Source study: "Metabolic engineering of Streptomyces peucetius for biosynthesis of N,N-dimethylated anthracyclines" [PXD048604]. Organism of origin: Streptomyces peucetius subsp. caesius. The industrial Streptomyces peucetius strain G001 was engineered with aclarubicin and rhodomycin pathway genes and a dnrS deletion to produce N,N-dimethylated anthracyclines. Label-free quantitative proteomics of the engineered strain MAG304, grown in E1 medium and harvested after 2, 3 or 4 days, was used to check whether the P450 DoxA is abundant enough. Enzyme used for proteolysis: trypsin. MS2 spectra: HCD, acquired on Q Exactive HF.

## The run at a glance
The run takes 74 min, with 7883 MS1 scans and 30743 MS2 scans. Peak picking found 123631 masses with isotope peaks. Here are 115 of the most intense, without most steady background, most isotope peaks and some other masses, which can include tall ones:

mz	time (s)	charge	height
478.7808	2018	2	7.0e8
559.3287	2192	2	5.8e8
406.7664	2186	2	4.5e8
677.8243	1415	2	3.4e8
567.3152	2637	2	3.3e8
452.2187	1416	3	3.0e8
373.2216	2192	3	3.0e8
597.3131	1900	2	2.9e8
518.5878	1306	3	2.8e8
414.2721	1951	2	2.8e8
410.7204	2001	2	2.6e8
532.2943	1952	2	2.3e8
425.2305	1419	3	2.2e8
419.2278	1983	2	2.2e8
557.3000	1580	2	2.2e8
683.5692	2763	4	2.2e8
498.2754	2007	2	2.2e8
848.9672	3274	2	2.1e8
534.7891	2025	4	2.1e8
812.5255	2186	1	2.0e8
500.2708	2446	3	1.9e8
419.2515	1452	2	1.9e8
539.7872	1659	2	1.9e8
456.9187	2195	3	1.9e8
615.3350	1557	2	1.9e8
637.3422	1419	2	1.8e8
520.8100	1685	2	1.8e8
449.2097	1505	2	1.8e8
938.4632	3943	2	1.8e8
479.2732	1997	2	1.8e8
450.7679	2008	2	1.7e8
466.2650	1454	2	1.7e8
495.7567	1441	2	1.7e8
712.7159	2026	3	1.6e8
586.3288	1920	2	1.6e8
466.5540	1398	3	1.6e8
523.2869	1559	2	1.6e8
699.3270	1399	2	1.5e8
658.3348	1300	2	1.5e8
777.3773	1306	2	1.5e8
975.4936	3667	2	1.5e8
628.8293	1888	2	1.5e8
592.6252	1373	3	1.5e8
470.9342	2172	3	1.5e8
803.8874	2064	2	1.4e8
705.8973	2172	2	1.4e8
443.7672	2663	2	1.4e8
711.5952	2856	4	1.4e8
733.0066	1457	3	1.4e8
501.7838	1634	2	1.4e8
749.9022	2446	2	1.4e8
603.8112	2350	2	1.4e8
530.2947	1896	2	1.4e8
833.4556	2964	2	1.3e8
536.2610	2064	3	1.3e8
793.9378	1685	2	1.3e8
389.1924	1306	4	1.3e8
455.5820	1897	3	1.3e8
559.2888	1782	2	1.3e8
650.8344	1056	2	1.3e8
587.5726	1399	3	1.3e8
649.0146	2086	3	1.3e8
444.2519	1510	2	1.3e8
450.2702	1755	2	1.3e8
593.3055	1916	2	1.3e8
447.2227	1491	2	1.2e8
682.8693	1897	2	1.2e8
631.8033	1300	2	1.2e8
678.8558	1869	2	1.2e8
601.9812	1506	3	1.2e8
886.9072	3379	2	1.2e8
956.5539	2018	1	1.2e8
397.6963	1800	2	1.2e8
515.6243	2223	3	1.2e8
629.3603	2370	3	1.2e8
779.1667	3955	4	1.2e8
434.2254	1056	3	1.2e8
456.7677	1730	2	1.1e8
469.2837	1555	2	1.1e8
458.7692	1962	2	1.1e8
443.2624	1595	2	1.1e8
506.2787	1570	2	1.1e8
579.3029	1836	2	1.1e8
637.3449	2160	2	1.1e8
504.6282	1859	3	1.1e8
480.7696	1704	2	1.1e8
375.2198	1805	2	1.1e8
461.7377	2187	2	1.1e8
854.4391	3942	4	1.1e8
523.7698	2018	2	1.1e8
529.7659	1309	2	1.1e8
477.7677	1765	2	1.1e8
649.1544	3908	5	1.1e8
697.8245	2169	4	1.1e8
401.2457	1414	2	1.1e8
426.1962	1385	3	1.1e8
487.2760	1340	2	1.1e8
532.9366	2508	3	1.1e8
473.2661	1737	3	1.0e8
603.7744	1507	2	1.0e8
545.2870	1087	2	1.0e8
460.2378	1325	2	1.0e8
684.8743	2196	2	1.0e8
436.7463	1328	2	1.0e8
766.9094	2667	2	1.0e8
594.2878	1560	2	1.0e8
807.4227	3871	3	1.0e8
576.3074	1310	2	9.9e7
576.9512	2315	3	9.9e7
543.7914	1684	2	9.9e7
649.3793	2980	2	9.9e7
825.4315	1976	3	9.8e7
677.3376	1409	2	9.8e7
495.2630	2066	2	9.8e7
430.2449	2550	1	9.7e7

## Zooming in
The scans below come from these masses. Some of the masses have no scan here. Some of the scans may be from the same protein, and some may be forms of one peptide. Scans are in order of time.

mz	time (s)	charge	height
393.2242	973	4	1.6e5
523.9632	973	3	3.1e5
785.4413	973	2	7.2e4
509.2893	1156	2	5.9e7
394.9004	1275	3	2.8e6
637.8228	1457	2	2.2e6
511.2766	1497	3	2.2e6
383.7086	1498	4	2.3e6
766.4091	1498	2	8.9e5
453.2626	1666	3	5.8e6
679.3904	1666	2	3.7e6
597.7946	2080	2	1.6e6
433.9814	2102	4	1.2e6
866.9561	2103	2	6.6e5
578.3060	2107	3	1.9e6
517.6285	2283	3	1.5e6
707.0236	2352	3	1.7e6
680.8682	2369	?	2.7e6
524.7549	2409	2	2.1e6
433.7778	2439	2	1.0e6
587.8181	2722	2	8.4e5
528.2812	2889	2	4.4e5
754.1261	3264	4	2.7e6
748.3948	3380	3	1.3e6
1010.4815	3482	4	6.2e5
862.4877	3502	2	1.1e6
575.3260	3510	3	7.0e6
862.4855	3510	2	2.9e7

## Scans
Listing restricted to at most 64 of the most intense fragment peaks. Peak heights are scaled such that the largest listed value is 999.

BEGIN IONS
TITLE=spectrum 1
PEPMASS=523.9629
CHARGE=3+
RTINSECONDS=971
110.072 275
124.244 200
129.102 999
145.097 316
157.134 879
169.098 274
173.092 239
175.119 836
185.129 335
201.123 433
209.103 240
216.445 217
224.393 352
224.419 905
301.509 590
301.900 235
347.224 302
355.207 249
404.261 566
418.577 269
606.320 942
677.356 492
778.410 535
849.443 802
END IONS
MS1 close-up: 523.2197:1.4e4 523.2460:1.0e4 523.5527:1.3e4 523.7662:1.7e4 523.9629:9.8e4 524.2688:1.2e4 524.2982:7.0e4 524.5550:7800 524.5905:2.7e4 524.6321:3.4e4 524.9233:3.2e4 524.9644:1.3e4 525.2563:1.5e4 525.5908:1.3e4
Peaks accounted for: {"imm H": 110.072, "internal AT-CO": 145.097, "a2+": 157.134, "internal AT": 173.092, "y1+": 175.119, "b2+": 185.129, "internal TV": 201.123, "internal AH": 209.103, "y3+": 404.261, "y5+": 606.320, "y6+": 677.356, "y7+": 778.410, "y8+": 849.443}
ID: ALKAHTVATASDTKR
Conf.: confident, 99%

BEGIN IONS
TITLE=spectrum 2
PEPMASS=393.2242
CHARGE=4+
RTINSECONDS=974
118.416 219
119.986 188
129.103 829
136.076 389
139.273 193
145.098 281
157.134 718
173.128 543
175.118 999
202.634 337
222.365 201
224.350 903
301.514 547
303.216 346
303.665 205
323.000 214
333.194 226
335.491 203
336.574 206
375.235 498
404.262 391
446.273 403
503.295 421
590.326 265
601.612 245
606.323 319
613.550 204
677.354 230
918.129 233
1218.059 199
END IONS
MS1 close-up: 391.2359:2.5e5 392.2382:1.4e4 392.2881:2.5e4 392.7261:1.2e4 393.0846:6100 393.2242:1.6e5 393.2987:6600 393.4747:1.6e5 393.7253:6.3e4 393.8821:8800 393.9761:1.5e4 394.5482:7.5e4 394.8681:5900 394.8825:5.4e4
Same neutral mass as scan 1, at another charge and at about the same time. The peaks in common include scan 1's y1+, y3+, y5+ and y6+.
Peaks accounted for: {"a2+": 157.134, "y1+": 175.118, "y3++": 202.634, "y2+": 303.216, "y5++": 303.665, "y3+": 404.262, "y5+": 606.323, "y6+": 677.354}
ID: ALKAHTVATASDTKR
Conf.: fairly confident, 90%

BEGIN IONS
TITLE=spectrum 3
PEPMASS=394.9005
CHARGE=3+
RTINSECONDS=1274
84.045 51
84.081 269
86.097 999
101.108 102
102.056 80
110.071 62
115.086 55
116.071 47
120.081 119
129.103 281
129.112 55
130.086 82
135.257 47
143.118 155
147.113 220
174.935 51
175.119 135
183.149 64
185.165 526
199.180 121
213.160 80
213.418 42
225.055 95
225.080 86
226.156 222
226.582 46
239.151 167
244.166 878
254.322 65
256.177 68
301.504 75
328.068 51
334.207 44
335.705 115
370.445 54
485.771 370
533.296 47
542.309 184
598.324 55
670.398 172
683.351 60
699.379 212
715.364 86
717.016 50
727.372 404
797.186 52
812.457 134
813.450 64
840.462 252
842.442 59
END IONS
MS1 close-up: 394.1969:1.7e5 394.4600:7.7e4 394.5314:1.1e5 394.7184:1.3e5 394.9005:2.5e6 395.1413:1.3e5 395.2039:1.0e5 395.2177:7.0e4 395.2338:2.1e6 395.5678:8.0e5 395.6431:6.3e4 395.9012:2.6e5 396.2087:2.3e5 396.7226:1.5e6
Peaks accounted for: {"imm E-H2O": 84.045, "imm K-NH3": 84.081, "imm L/I": 86.097, "imm K": 101.108, "imm E": 102.056, "y1-H2O+": 129.103, "y1-NH3+": 130.086, "y1+": 147.113, "a2+": 185.165, "b2+": 213.160, "b4-NH3++": 226.156, "y2+": 244.166, "internal VR": 256.177, "y9++": 485.771, "y10++": 542.309, "y7+": 715.364}
ID: VIVRPSGTEPK
Conf.: confident, 99%

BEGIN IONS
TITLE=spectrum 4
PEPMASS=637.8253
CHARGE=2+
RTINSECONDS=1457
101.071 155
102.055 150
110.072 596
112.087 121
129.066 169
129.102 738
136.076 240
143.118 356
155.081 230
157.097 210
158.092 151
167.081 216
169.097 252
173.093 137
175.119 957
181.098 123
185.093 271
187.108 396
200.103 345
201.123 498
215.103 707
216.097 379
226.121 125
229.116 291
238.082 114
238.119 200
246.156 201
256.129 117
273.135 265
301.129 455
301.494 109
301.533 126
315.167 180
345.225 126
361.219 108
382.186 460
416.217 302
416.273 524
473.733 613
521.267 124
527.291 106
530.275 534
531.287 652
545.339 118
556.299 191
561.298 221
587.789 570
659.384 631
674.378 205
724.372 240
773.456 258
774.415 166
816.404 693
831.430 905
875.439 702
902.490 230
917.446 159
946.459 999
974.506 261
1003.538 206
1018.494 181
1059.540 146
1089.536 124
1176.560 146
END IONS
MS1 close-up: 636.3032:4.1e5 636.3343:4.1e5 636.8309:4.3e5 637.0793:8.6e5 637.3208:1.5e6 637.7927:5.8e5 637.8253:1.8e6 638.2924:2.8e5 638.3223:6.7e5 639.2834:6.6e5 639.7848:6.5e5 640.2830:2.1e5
Peaks accounted for: {"imm R-NH3": 112.087, "y1-NH3+": 158.092, "y1+": 175.119, "a2+": 187.108, "b2+": 215.103, "y2+": 246.156, "internal KDA": 315.167, "y3+": 345.225, "y8++": 416.217, "y9++": 473.733, "y10-H2O++": 521.267, "y10++": 530.275, "y5+": 531.287, "y11++": 587.789, "y6+": 659.384, "y7+": 774.415, "y8+": 831.430, "y9+": 946.459, "y10+": 1059.540}
ID: VDLDGDKDAVAR at M+1
Conf.: confident, 99%

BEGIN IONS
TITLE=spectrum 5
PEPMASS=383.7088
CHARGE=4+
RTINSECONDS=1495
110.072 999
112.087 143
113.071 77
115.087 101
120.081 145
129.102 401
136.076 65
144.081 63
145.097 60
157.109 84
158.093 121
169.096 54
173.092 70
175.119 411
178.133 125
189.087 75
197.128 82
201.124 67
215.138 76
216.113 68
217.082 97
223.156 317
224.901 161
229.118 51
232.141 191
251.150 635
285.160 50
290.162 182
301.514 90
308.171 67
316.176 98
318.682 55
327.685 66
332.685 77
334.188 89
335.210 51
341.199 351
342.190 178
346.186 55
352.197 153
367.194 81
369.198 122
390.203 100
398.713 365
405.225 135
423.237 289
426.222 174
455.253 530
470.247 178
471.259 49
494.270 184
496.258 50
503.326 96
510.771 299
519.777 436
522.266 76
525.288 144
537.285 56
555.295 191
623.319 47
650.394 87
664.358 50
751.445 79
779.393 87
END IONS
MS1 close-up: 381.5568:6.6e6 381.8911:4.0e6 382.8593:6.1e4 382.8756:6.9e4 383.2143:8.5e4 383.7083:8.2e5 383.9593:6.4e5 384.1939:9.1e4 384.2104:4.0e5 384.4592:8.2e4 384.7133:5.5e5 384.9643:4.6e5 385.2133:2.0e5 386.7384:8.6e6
Peaks accounted for: {"imm H": 110.072, "imm R-NH3": 112.087, "internal TA-CO": 145.097, "y1-H2O+": 157.109, "y1-NH3+": 158.093, "internal TA": 173.092, "y1+": 175.119, "internal LT-H2O": 197.128, "internal LD-CO": 201.124, "internal LT": 215.138, "a2+": 223.156, "internal LD": 229.118, "y2+": 232.141, "b2+": 251.150, "y6-NH3++": 332.685, "b3-H2O+": 334.188, "y6++": 341.199, "b3+": 352.197, "y3+": 369.198, "y7-NH3++": 390.203, "y7++": 398.713, "b4-H2O+": 405.225, "b4+": 423.237, "y4+": 426.222, "y8++": 455.253, "b5+": 494.270, "y9-H2O++": 510.771, "y9++": 519.777, "y5+": 525.288, "y10++": 555.295, "b6+": 623.319, "y6-NH3+": 664.358, "y7-NH3+": 779.393}
ID: HLTAAELDRVGHGR
Conf.: confident, 99%

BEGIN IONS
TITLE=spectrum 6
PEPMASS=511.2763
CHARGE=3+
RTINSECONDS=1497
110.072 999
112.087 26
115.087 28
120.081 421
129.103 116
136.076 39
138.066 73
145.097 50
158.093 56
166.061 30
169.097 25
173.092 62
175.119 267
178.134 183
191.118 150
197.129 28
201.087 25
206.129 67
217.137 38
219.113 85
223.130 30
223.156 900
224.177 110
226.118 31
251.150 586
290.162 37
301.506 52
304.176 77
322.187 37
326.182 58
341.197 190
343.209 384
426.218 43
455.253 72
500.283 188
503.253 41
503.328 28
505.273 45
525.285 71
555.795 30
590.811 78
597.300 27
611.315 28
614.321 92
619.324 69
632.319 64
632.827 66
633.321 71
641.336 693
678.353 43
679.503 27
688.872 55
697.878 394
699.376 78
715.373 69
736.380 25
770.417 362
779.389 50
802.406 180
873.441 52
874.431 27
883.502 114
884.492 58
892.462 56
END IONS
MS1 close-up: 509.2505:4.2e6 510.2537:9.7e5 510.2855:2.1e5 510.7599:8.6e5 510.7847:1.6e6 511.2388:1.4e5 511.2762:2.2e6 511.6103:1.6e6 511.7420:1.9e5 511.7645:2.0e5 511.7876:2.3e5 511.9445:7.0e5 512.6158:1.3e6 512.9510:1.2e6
Same neutral mass as scan 5, in a different charge state and at about the same time. The peaks in common include scan 5's b2+, y1+, y4+, y5+, y6++ and y8++.
Peaks accounted for: {"imm H": 110.072, "imm R-NH3": 112.087, "internal TA-CO": 145.097, "y1-NH3+": 158.093, "internal TA": 173.092, "y1+": 175.119, "internal AE": 201.087, "a2+": 223.156, "b2+": 251.150, "y6++": 341.197, "y4+": 426.218, "y8++": 455.253, "precursor-H2O+++": 505.273, "y5+": 525.285, "y11++": 590.811, "y12-NH3++": 632.827, "y12++": 641.336, "y13-H2O++": 688.872, "y13++": 697.878, "y7-NH3+": 779.389, "y8-NH3+": 892.462}
ID: HLTAAELDRVGHGR
Conf.: confident, 99%

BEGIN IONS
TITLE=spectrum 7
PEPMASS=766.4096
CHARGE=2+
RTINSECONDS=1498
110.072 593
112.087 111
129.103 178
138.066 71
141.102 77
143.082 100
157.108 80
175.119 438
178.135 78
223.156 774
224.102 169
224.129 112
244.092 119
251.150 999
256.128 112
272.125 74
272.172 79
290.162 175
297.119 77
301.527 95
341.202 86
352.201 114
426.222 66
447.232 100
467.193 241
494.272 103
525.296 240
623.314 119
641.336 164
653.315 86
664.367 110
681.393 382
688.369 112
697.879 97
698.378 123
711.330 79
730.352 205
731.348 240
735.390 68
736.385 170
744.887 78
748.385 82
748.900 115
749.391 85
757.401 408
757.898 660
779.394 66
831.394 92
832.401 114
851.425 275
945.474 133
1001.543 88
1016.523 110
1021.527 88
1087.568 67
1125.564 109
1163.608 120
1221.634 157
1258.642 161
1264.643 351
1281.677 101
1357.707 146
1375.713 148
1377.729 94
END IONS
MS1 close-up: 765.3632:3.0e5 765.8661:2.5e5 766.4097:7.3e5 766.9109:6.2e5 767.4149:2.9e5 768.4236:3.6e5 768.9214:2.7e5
Same neutral mass as scan 5, in a different charge state and at about the same time. Recurring here: scan 5's b2+, b3+, b5+, b6+, y1+, y4+ and y5+.
Peaks accounted for: {"imm H": 110.072, "imm R-NH3": 112.087, "internal AA": 143.082, "y1-H2O+": 157.108, "y1+": 175.119, "a2+": 223.156, "b2+": 251.150, "internal AAE": 272.125, "b3+": 352.201, "y4+": 426.222, "b5+": 494.272, "y5+": 525.296, "b6+": 623.314, "y12++": 641.336, "y6-NH3+": 664.367, "y6+": 681.393, "y13++": 697.879, "y13++ iso1": 698.378, "precursor-H2O++": 757.401, "precursor-NH3++": 757.898, "y7-NH3+": 779.394, "b8+": 851.425, "y9-NH3+": 1021.527, "b11+": 1163.608, "y12-NH3+": 1264.643, "y12+": 1281.677, "b13+": 1357.707, "y13-NH3+": 1377.729}
ID: HLTAAELDRVGHGR
Conf.: confident, 99%

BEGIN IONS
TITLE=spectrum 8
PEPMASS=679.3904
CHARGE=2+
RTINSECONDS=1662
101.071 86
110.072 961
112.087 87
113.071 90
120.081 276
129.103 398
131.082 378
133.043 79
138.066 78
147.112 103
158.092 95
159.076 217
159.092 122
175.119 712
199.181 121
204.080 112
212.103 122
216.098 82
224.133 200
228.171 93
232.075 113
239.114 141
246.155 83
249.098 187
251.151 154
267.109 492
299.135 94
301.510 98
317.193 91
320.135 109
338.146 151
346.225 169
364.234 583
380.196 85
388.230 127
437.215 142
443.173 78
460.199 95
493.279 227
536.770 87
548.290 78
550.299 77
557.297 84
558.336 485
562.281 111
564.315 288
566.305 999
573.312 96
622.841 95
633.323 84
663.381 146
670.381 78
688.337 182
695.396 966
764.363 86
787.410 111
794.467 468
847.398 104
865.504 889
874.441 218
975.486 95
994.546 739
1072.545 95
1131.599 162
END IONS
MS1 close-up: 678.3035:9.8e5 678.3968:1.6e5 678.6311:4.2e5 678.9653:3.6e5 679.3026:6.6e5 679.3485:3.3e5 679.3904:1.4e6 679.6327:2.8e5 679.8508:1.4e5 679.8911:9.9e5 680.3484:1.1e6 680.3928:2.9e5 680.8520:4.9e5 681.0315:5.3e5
Peaks accounted for: {"imm H": 110.072, "imm R-NH3": 112.087, "y1-NH3+": 158.092, "y1+": 175.119, "a2+": 199.181, "internal HE-CO": 239.114, "y2+": 246.155, "internal HE-H2O": 249.098, "internal LH": 251.151, "internal HE": 267.109, "y3+": 317.193, "internal HEA-H2O": 320.135, "internal HEA": 338.146, "b3-H2O+": 346.225, "b3+": 364.234, "internal LHE": 380.196, "y4+": 388.230, "internal HEAV": 437.215, "b4+": 493.279, "y11-H2O++": 557.297, "y6+": 558.336, "b5+": 564.315, "y11++": 566.305, "y12++": 622.841, "b6+": 663.381, "precursor-H2O++": 670.381, "y7+": 695.396, "y8+": 794.467, "y9+": 865.504, "y10+": 994.546, "y11+": 1131.599}
ID: LLHEAVHGIAAAR
Conf.: confident, 99%

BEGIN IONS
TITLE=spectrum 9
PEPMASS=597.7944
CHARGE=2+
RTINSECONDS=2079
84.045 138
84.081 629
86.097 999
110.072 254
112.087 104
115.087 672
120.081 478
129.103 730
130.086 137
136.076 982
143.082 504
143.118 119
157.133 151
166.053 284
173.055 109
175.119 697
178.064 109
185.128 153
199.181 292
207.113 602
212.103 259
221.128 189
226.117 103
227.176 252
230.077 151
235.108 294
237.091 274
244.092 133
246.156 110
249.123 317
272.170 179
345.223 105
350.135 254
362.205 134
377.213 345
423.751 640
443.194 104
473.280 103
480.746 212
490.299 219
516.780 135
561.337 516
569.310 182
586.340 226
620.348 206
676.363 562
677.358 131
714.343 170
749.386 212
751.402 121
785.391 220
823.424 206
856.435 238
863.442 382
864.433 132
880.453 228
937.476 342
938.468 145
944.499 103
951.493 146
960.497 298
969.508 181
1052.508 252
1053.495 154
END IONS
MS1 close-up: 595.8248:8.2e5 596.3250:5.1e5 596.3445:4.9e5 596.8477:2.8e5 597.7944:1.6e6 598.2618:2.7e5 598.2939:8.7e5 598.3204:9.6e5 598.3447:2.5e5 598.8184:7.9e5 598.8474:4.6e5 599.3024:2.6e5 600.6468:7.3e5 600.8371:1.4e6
Peaks accounted for: {"imm L/I": 86.097, "imm R-NH3": 112.087, "a2+": 115.087, "imm F": 120.081, "b2+": 143.082, "y1+": 175.119, "internal DGG": 230.077, "internal ADG": 244.092, "y3+": 377.213, "y4+": 490.299, "y5+": 561.337, "y6+": 676.363, "y7+": 823.424, "y8+": 880.453, "y9+": 937.476, "y10+": 1052.508}
ID: AADGGFDAITTR
Conf.: confident, 99%

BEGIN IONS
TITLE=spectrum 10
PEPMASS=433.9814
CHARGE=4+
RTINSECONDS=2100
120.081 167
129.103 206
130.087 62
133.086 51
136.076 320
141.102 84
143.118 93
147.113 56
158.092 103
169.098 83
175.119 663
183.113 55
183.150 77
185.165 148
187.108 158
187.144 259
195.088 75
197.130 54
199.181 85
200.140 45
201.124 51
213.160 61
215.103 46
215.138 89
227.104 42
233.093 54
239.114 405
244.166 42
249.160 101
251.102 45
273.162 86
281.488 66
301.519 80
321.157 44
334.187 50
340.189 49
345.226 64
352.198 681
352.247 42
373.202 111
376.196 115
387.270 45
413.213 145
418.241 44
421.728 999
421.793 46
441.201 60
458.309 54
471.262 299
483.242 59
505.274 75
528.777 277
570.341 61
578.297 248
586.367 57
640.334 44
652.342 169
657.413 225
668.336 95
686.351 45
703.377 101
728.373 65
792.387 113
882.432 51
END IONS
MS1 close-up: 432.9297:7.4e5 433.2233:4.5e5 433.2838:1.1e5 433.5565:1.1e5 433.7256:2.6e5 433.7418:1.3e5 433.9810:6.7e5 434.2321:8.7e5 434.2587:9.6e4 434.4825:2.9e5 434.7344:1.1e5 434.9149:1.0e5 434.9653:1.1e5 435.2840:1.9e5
Peaks accounted for: {"internal PA-CO": 141.102, "y1-NH3+": 158.092, "internal PA": 169.098, "y1+": 175.119, "internal VD-CO": 187.108, "internal VP": 197.130, "internal VD": 215.103, "internal PE": 227.104, "b2+": 239.114, "y4++": 273.162, "y7+++": 281.488, "b3-H2O+": 334.187, "internal LPE": 340.189, "b3+": 352.198, "y6++": 373.202, "y7-NH3++": 413.213, "y7++": 421.728, "internal PEVD": 441.201, "y8++": 471.262, "y9++": 528.777, "b5+": 578.297, "internal PAERVD": 668.336, "y6-NH3+": 728.373, "b7+": 792.387}
ID: THLPEVDVPAERVDR
Conf.: confident, 99%

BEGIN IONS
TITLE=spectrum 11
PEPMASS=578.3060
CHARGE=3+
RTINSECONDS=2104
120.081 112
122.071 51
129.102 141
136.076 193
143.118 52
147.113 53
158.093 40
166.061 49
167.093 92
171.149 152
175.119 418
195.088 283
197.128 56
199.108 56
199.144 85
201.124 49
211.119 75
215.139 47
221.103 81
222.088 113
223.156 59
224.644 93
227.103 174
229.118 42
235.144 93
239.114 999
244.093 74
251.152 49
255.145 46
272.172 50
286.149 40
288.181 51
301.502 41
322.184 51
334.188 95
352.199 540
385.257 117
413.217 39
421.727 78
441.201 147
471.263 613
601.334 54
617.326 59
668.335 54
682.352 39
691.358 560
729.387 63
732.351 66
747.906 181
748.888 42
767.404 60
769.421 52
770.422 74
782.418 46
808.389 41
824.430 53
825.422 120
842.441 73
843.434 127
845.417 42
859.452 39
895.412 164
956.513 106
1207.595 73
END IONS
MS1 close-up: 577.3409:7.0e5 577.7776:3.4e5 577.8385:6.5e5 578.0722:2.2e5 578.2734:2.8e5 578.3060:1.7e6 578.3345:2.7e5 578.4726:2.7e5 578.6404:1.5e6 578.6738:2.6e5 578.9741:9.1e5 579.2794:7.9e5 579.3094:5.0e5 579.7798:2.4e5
The same neutral mass as scan 10, in a different charge state and at about the same time. The peaks in common include that scan's b2+, b3+, y1+, y7++ and y8++.
Peaks accounted for: {"y1-NH3+": 158.093, "y1+": 175.119, "internal VP": 197.128, "internal PE-CO": 199.108, "internal EV-CO": 201.124, "a2+": 211.119, "b2-H2O+": 221.103, "internal HL-CO": 223.156, "internal PE": 227.103, "internal EV": 229.118, "b2+": 239.114, "internal HL": 251.152, "internal ER": 286.149, "b3-H2O+": 334.188, "b3+": 352.199, "y7-NH3++": 413.217, "y7++": 421.727, "internal PEVD": 441.201, "y8++": 471.263, "internal PAERVD": 668.335, "y12-H2O++": 682.352, "y12++": 691.358, "y13++": 747.906, "y7-NH3+": 825.422}
ID: THLPEVDVPAERVDR
Conf.: fairly confident, 90%
Probably co-isolated: VVINQSELPR [z=2] - b2+ 199.144, y2+ 272.172, y3+ 385.257, y5+ 601.334, y6+ 729.387, y7+ 843.434, y8+ 956.513

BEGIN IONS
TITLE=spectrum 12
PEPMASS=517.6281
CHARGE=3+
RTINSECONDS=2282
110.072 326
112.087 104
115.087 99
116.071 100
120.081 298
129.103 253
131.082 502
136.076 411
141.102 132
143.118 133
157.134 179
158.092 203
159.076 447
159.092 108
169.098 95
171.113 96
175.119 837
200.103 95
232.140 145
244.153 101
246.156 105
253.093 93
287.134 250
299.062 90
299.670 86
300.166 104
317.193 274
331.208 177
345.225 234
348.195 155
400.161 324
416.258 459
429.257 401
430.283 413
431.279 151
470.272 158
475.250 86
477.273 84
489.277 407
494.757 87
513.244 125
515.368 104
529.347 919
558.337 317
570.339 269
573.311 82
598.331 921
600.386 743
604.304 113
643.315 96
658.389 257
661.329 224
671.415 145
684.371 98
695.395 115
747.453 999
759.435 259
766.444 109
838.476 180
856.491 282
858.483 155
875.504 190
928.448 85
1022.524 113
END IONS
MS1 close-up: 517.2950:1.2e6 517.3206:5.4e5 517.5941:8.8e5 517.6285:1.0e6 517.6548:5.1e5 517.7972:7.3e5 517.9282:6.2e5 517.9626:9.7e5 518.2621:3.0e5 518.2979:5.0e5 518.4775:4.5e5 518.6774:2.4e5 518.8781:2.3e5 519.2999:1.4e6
Peaks accounted for: {"imm R-NH3": 112.087, "a2+": 157.134, "y1-NH3+": 158.092, "y1+": 175.119, "b5++": 299.670, "y3+": 345.225, "b6++": 348.195, "y4+": 416.258, "b4+": 470.272, "y9++": 477.273, "y5+": 529.347, "a5+": 570.339, "b5+": 598.331, "y6+": 658.389, "y7+": 759.435, "y8-H2O+": 838.476, "y8+": 856.491, "b9+": 1022.524}
ID: ALREQPPTELAGLR
Conf.: confident, 99%

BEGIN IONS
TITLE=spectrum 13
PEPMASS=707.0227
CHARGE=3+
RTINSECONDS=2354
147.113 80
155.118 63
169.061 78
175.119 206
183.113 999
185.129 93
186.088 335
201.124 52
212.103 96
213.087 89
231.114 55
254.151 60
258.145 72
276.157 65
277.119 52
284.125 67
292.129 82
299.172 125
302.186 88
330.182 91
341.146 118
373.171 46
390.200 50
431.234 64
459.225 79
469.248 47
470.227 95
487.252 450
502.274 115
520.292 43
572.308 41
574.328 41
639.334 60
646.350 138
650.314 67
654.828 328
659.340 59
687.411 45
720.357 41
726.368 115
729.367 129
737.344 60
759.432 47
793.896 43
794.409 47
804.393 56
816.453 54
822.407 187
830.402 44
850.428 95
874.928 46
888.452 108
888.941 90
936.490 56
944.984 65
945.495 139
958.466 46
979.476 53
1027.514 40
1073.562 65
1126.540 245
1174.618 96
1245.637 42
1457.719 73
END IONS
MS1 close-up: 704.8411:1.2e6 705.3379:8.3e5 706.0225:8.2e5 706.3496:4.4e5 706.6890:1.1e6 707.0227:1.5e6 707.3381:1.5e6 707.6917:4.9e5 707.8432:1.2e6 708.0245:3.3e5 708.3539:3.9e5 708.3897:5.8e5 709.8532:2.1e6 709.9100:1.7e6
Peaks accounted for: {"b2-NH3+": 169.061, "y1+": 175.119, "b2+": 186.088, "internal APD": 284.125, "internal AYG": 292.129, "b3+": 299.172, "internal GAPD": 341.146, "y5+": 574.328, "y6+": 687.411, "y13-H2O++": 720.357, "y13++": 729.367, "y7+": 816.453, "y16++": 874.928, "y8+": 945.495, "y18-NH3++": 958.466, "y9+": 1073.562, "y10+": 1174.618, "y11+": 1245.637, "y13+": 1457.719}
ID: ANIAYGAPDATQEEIEKAAR at M+1
Conf.: confident, 99%

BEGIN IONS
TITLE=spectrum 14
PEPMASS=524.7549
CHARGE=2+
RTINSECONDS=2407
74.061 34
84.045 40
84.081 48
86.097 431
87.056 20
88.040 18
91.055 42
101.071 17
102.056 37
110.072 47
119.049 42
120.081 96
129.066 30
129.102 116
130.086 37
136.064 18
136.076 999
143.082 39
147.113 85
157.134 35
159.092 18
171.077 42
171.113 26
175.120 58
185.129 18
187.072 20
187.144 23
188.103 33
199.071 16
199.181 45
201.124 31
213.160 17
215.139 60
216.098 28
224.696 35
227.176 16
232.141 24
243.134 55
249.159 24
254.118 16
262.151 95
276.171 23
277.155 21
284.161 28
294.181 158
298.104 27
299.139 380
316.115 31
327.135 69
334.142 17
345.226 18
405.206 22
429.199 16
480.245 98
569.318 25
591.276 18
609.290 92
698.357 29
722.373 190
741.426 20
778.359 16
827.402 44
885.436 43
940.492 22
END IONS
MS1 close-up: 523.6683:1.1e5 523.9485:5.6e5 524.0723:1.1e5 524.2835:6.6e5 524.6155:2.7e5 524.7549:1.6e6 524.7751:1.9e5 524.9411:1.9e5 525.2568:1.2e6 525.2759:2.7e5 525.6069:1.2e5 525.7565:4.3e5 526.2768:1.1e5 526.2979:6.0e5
Peaks accounted for: {"imm E-H2O": 84.045, "imm K-NH3": 84.081, "imm L/I": 86.097, "imm E": 102.056, "imm F": 120.081, "y1-H2O+": 129.102, "y1-NH3+": 130.086, "imm Y": 136.076, "y1+": 147.113, "internal EG": 187.072, "internal LE-CO": 215.139, "internal LE": 243.134, "y2-H2O+": 276.171, "y2-NH3+": 277.155, "y2+": 294.181, "internal EGE-H2O": 298.104, "a2+": 299.139, "internal EGE": 316.115, "b2+": 327.135, "internal GEF": 334.142, "internal LEGE": 429.199, "y4+": 480.245, "y5-H2O+": 591.276, "y5+": 609.290, "y6+": 722.373, "y7+": 885.436}
ID: YYLEGEFK
Conf.: confident, 99%

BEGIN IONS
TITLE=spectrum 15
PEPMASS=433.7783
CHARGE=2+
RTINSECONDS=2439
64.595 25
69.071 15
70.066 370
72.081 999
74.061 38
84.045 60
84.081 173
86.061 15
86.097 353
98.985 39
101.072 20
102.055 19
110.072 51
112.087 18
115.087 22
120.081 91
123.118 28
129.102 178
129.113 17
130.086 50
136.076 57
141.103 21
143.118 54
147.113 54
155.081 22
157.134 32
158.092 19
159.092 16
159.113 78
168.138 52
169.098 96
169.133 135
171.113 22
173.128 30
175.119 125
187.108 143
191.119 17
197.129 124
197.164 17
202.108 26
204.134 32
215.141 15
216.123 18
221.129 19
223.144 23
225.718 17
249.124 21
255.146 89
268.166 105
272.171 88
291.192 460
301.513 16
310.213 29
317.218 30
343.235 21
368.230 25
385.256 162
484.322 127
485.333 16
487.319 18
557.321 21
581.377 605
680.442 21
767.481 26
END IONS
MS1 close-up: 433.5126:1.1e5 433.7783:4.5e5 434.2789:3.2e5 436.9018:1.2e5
Peaks accounted for: {"imm P": 70.066, "imm V": 72.081, "imm L/I": 86.097, "imm R-NH3": 112.087, "imm R": 129.113, "y1-NH3+": 158.092, "a2+": 159.113, "b2-H2O+": 169.098, "internal VP-CO": 169.133, "y1+": 175.119, "b2+": 187.108, "internal VP": 197.129, "y2-NH3+": 255.146, "b3-H2O+": 268.166, "y2+": 272.171, "y5++": 291.192, "internal PVL": 310.213, "y3-NH3+": 368.230, "y3+": 385.256, "y4+": 484.322, "y5+": 581.377, "y6+": 680.442, "y7+": 767.481}
ID: VSVPVLPR
Conf.: confident, 99%

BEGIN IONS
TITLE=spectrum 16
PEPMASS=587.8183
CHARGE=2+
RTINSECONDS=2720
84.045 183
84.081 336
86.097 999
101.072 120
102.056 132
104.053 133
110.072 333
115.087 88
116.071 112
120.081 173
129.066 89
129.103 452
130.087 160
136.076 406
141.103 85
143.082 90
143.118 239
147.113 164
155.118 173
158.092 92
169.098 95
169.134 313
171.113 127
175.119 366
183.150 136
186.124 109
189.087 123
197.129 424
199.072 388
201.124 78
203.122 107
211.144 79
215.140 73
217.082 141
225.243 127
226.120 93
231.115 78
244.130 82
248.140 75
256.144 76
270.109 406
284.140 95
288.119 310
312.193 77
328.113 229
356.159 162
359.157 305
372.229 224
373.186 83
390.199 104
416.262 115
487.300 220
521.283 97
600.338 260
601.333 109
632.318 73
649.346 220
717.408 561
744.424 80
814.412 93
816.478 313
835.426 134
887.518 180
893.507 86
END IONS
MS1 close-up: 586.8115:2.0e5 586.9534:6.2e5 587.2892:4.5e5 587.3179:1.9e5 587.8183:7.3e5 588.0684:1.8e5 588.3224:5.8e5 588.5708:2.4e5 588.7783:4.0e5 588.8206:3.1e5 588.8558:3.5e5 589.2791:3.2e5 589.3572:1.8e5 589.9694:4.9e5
Peaks accounted for: {"imm L/I": 86.097, "imm M": 104.053, "y1-NH3+": 158.092, "y1+": 175.119, "a2+": 189.087, "b2-H2O+": 199.072, "b2+": 217.082, "internal TAA-H2O": 226.120, "internal TAA": 244.130, "b3-H2O+": 270.109, "b3+": 288.119, "b4+": 359.157, "y4+": 416.262, "y5+": 487.300, "y7+": 717.408, "y8+": 816.478, "y9+": 887.518}
ID: DTAAVMVAAGLR
Conf.: confident, 99%

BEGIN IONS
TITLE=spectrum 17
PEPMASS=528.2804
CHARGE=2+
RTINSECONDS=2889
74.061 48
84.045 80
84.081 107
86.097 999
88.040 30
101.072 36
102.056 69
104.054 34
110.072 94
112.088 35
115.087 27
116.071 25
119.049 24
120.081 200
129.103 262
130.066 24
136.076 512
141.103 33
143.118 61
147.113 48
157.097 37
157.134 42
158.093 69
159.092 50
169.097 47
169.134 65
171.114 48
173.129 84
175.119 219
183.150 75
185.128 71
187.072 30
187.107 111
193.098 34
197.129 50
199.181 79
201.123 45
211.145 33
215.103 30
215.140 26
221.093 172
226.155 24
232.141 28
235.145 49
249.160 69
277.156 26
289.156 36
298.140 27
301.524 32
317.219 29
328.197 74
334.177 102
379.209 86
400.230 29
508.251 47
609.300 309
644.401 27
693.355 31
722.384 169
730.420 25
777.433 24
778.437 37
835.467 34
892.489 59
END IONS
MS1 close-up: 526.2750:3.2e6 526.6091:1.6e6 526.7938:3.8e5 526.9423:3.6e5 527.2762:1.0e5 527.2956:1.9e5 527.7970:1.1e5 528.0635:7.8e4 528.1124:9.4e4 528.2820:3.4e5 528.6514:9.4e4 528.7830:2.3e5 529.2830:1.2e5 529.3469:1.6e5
Peaks accounted for: {"imm T": 74.061, "imm E-H2O": 84.045, "imm L/I": 86.097, "imm E": 102.056, "imm R-NH3": 112.088, "imm F": 120.081, "imm Y": 136.076, "internal GL-CO": 143.118, "y1-NH3+": 158.093, "internal GL": 171.114, "y1+": 175.119, "a2+": 193.098, "internal IT-H2O": 197.129, "internal IT": 215.140, "b2+": 221.093, "y2+": 232.141, "b3+": 334.177, "y3+": 379.209, "y4+": 508.251, "y5+": 609.300, "y6+": 722.384, "y7+": 835.467, "y8+": 892.489}
ID: YGLITEFGR
Conf.: confident, 99%

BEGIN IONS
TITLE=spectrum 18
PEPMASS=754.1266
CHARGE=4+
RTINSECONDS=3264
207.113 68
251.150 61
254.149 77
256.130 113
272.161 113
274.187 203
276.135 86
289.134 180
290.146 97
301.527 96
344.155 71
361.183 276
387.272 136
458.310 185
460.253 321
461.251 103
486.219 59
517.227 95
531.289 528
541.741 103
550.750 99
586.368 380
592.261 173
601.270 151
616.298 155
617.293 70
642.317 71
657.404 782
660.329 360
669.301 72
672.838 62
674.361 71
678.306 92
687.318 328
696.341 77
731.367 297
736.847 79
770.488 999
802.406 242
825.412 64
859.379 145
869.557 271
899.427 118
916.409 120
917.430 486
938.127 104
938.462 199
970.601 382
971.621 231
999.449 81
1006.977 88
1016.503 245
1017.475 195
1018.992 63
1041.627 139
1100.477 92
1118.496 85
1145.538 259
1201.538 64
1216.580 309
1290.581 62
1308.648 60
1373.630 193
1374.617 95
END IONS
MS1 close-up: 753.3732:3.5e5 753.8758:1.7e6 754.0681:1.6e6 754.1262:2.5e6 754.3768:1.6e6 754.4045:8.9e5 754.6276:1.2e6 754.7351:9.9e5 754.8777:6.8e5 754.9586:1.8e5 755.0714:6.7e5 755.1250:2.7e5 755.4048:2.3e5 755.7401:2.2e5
Peaks accounted for: {"b3-H2O+": 254.149, "b3+": 272.161, "y2+": 290.146, "y3-NH3+": 344.155, "y3+": 361.183, "y4+": 460.253, "y5+": 531.289, "b6-NH3+": 617.293, "y6-H2O+": 642.317, "y6+": 660.329, "y13++": 672.838, "y7+": 731.367, "y8+": 802.406, "y9-H2O+": 899.427, "y9+": 917.430, "y26+++": 938.127, "y26+++ iso1": 938.462, "y10+": 1016.503, "y11+": 1145.538, "y12+": 1216.580}
ID: TVASFQNTKFELAAC(+57.02)KAEVDAAEAVADR at M+1
Conf.: confident, 98%

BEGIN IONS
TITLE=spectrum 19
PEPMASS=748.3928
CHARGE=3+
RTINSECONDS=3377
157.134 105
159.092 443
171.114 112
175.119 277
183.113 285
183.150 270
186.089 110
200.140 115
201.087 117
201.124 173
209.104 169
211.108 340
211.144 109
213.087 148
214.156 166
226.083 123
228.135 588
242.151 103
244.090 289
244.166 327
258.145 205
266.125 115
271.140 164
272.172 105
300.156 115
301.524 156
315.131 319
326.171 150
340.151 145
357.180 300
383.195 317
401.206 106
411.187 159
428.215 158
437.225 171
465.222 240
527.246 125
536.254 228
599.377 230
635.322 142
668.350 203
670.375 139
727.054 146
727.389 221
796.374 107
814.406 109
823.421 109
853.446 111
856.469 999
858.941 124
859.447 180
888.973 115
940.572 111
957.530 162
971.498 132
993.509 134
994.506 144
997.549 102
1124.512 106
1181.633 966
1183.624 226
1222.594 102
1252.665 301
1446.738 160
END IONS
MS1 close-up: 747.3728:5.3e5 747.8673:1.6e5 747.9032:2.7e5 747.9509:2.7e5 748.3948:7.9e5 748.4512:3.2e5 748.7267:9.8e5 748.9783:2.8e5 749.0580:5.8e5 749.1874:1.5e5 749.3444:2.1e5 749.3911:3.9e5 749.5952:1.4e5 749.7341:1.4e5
Peaks accounted for: {"imm W": 159.092, "y2-H2O+": 171.114, "internal PI-CO": 183.150, "internal QG": 186.089, "a2+": 200.140, "internal EA": 201.087, "internal HA": 209.104, "b2-NH3+": 211.108, "internal PI": 211.144, "internal PD": 213.087, "b2+": 228.135, "internal AVA": 242.151, "internal GHA": 266.125, "internal AAQ": 271.140, "internal EAV": 300.156, "internal NEA": 315.131, "internal PID": 326.171, "b3-NH3+": 340.151, "b3+": 357.180, "y4-H2O+": 383.195, "y4+": 401.206, "b4-NH3+": 411.187, "b4+": 428.215, "internal PIDWR": 668.350, "y6+": 670.375, "y15-H2O++": 814.406, "y15++": 823.421, "y7+": 856.469, "y16++": 858.941, "y16++ iso1": 859.447, "y8+": 971.498, "y10+": 1181.633, "y11+": 1252.665, "y13+": 1446.738}
ID: INEAVAAQGHAPIDWRIPDIG
Conf.: confident, 99%

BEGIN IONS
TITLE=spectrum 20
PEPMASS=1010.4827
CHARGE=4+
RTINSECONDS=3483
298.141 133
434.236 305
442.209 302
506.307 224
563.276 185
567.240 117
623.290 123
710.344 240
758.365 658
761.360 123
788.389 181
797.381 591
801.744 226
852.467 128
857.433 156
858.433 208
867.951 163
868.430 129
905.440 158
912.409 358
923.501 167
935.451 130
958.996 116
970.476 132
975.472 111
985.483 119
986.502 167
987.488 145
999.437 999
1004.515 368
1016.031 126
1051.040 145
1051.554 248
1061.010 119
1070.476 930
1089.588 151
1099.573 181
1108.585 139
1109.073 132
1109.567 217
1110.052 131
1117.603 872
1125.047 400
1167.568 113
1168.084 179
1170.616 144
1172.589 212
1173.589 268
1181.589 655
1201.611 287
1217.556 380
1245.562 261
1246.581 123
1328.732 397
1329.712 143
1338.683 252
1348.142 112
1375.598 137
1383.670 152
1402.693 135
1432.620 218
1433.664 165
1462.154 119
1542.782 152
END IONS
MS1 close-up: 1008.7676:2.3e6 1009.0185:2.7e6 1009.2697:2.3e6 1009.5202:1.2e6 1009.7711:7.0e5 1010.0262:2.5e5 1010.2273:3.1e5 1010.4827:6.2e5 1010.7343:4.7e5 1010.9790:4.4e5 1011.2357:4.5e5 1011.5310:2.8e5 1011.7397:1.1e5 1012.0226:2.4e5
Peaks accounted for: {"y4+": 434.236, "y5+": 563.276, "y6+": 710.344, "y7+": 797.381, "b8+": 905.440, "y8+": 912.409, "y35++++": 935.451, "b9-H2O+": 986.502, "b9-NH3+": 987.488, "y9+": 999.437, "b9+": 1004.515, "y10+": 1070.476, "b10-H2O+": 1099.573, "b10+": 1117.603, "b21++": 1125.047, "b22-H2O++": 1172.589, "b22++": 1181.589, "y11+": 1217.556, "y13+": 1375.598, "b27-NH3++": 1402.693, "y14+": 1432.620, "b15+": 1542.782}
ID: AIDATNRYVIPGGVDAHTHMELPFGGTFASDSFETGTR at M+1
Conf.: fairly confident, 90%

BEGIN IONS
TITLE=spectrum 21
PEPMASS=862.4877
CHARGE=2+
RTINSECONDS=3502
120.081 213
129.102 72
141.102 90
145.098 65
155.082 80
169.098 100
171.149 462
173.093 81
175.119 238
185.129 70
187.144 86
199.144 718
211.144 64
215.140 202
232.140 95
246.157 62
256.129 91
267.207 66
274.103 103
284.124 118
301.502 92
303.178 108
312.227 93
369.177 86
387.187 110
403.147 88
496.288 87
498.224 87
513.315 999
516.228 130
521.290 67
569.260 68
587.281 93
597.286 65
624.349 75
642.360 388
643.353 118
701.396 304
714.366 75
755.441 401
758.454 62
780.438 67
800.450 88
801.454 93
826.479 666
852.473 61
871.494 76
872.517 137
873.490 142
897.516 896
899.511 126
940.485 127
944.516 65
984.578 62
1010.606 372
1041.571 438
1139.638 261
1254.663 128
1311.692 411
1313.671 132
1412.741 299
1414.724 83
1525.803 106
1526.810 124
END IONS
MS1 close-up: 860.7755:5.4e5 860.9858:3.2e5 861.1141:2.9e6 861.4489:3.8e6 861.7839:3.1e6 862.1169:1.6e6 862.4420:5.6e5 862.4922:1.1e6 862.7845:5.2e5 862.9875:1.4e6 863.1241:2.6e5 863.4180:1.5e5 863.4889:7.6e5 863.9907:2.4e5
Peaks accounted for: {"a2+": 171.149, "y1+": 175.119, "internal LA": 185.129, "internal LT-CO": 187.144, "b2+": 199.144, "internal PI": 211.144, "internal LT": 215.140, "y2+": 232.140, "internal TGD": 274.103, "y3+": 303.178, "b3+": 312.227, "internal LTGD": 387.187, "internal TGDE": 403.147, "y5-NH3+": 496.288, "y5+": 513.315, "y6-H2O+": 624.349, "y6+": 642.360, "b7+": 714.366, "y7+": 755.441, "y8+": 826.479, "y9+": 897.516, "y10+": 1010.606, "y11+": 1139.638, "y12+": 1254.663, "y13+": 1311.692, "y14+": 1412.741}
ID: VVLTGDELAALEPIAGR
Conf.: confident, 99%

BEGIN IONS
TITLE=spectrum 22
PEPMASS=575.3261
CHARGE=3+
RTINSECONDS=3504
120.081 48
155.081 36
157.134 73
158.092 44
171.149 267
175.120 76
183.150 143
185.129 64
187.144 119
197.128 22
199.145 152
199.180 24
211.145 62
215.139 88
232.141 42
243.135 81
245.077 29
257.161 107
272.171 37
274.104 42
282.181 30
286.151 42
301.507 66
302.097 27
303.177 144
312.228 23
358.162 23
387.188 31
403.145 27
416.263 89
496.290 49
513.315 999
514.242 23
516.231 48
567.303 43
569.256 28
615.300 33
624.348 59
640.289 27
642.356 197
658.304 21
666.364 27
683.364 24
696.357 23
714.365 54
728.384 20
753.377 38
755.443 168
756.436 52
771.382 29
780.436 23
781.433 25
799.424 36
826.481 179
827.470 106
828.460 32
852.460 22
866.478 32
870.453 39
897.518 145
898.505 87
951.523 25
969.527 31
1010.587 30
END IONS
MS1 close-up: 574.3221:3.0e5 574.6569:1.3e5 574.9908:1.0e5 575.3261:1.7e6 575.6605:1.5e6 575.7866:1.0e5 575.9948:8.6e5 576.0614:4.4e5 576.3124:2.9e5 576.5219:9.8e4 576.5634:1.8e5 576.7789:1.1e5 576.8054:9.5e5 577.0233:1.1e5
Same neutral mass as scan 21, at another charge and at about the same time. Shared peaks include that scan's y1+, y2+, y3+, y5+, y6+, y7+, y8+ and y9+.
Peaks accounted for: {"internal LA-CO": 157.134, "y1-NH3+": 158.092, "a2+": 171.149, "y1+": 175.120, "internal PI-CO": 183.150, "internal LA": 185.129, "internal LT-CO": 187.144, "internal LT-H2O": 197.128, "b2+": 199.145, "internal PI": 211.145, "internal LT": 215.139, "y2+": 232.141, "internal EL": 243.135, "internal DE": 245.077, "y5++": 257.161, "internal TGD": 274.104, "internal PIA": 282.181, "y3-NH3+": 286.151, "internal GDE": 302.097, "y3+": 303.177, "b3+": 312.228, "internal DEL": 358.162, "internal LTGD": 387.188, "internal TGDE": 403.145, "y4+": 416.263, "y5-NH3+": 496.290, "y5+": 513.315, "y6-H2O+": 624.348, "y6+": 642.356, "b7-H2O+": 696.357, "b7+": 714.365, "y7+": 755.443, "y8+": 826.481, "y9+": 897.518, "b10-H2O+": 951.523, "b10+": 969.527}
ID: VVLTGDELAALEPIAGR
Conf.: confident, 99%

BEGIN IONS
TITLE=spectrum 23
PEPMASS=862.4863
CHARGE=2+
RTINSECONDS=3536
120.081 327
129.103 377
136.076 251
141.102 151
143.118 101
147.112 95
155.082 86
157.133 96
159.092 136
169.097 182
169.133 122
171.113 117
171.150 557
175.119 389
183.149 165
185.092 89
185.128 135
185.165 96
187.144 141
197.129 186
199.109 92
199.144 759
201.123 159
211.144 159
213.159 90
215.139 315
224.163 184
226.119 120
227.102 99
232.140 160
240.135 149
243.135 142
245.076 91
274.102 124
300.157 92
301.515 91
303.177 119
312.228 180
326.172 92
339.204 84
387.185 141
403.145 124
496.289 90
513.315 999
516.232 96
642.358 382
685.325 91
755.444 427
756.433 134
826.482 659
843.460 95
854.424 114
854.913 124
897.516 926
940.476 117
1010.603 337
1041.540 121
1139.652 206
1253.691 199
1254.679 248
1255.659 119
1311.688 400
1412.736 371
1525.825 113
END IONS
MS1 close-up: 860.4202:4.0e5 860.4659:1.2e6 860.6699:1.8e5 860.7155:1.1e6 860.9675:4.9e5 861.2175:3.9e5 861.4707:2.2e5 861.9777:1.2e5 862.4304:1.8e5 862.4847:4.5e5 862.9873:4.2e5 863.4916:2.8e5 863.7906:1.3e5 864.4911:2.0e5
The same neutral mass as scan 22, in a different charge state. The peaks in common include scan 22's y1+, y2+, y3+, y5+, y6+, y7+, y8+ and y9+.
Peaks accounted for: {"internal LA-CO": 157.133, "a2+": 171.150, "y1+": 175.119, "internal PI-CO": 183.149, "internal LA": 185.128, "internal VL-CO": 185.165, "internal LT-CO": 187.144, "internal LT-H2O": 197.129, "internal EP-CO": 199.109, "b2+": 199.144, "internal PI": 211.144, "internal VL": 213.159, "internal LT": 215.139, "internal EP": 227.102, "y2+": 232.140, "internal EL": 243.135, "internal DE": 245.076, "internal TGD": 274.102, "y3+": 303.177, "b3+": 312.228, "internal PIAG": 339.204, "internal LTGD": 387.185, "internal TGDE": 403.145, "y5-NH3+": 496.289, "y5+": 513.315, "y6+": 642.358, "y7+": 755.444, "y8+": 826.482, "y9+": 897.516, "y10+": 1010.603, "y11+": 1139.652, "y12+": 1254.679, "y13+": 1311.688, "y14+": 1412.736, "y15+": 1525.825}
ID: VVLTGDELAALEPIAGR
Conf.: confident, 99%

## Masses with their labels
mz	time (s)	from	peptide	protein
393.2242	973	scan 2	ALKAHTVATASDTKR	SprT-like domain-containing protein (A0ABY6ICD3)
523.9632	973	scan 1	ALKAHTVATASDTKR	SprT-like domain-containing protein (A0ABY6ICD3)
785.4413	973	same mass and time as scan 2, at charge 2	ALKAHTVATASDTKR	SprT-like domain-containing protein (A0ABY6ICD3)
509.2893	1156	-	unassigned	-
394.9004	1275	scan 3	VIVRPSGTEPK	Phospho-sugar mutase (A0ABY6ICX2)
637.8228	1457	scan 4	VDLDGDKDAVAR at M+1	-
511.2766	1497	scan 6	HLTAAELDRVGHGR	-
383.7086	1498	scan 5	HLTAAELDRVGHGR	-
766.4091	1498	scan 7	HLTAAELDRVGHGR	-
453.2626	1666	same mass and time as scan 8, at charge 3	LLHEAVHGIAAAR	SprT-like domain-containing protein (A0ABY6ICD3)
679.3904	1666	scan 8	LLHEAVHGIAAAR	SprT-like domain-containing protein (A0ABY6ICD3)
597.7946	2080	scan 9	AADGGFDAITTR	-
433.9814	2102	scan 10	THLPEVDVPAERVDR	-
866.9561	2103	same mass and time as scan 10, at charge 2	THLPEVDVPAERVDR	-
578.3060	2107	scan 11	THLPEVDVPAERVDR	-
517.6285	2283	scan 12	ALREQPPTELAGLR	Phospho-sugar mutase (A0ABY6ICX2)
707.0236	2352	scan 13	ANIAYGAPDATQEEIEKAAR at M+1	-
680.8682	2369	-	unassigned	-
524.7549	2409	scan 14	YYLEGEFK	Phospho-sugar mutase (A0ABY6ICX2)
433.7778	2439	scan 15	VSVPVLPR	-
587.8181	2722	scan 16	DTAAVMVAAGLR	Phospho-sugar mutase (A0ABY6ICX2)
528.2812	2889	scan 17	YGLITEFGR	-
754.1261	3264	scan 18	TVASFQNTKFELAAC(+57.02)KAEVDAAEAVADR at M+1	-
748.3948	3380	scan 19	INEAVAAQGHAPIDWRIPDIG	-
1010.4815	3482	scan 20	AIDATNRYVIPGGVDAHTHMELPFGGTFASDSFETGTR at M+1	-
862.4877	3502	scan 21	VVLTGDELAALEPIAGR	-
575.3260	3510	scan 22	VVLTGDELAALEPIAGR	-
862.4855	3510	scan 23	VVLTGDELAALEPIAGR	-

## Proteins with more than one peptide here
- Scans 1, 2 and 8: 2 peptides of SprT-like domain-containing protein (OGH68_26530, A0ABY6ICD3). These scans cover residues 52-64 and 124-138 of its 197 residues.
- Scans 3, 12, 14 and 16: 4 peptides of Phospho-sugar mutase (OGH68_23005, A0ABY6ICX2). These scans cover residues 105-116, 453-466, 488-495 and 498-508 of its 549 residues.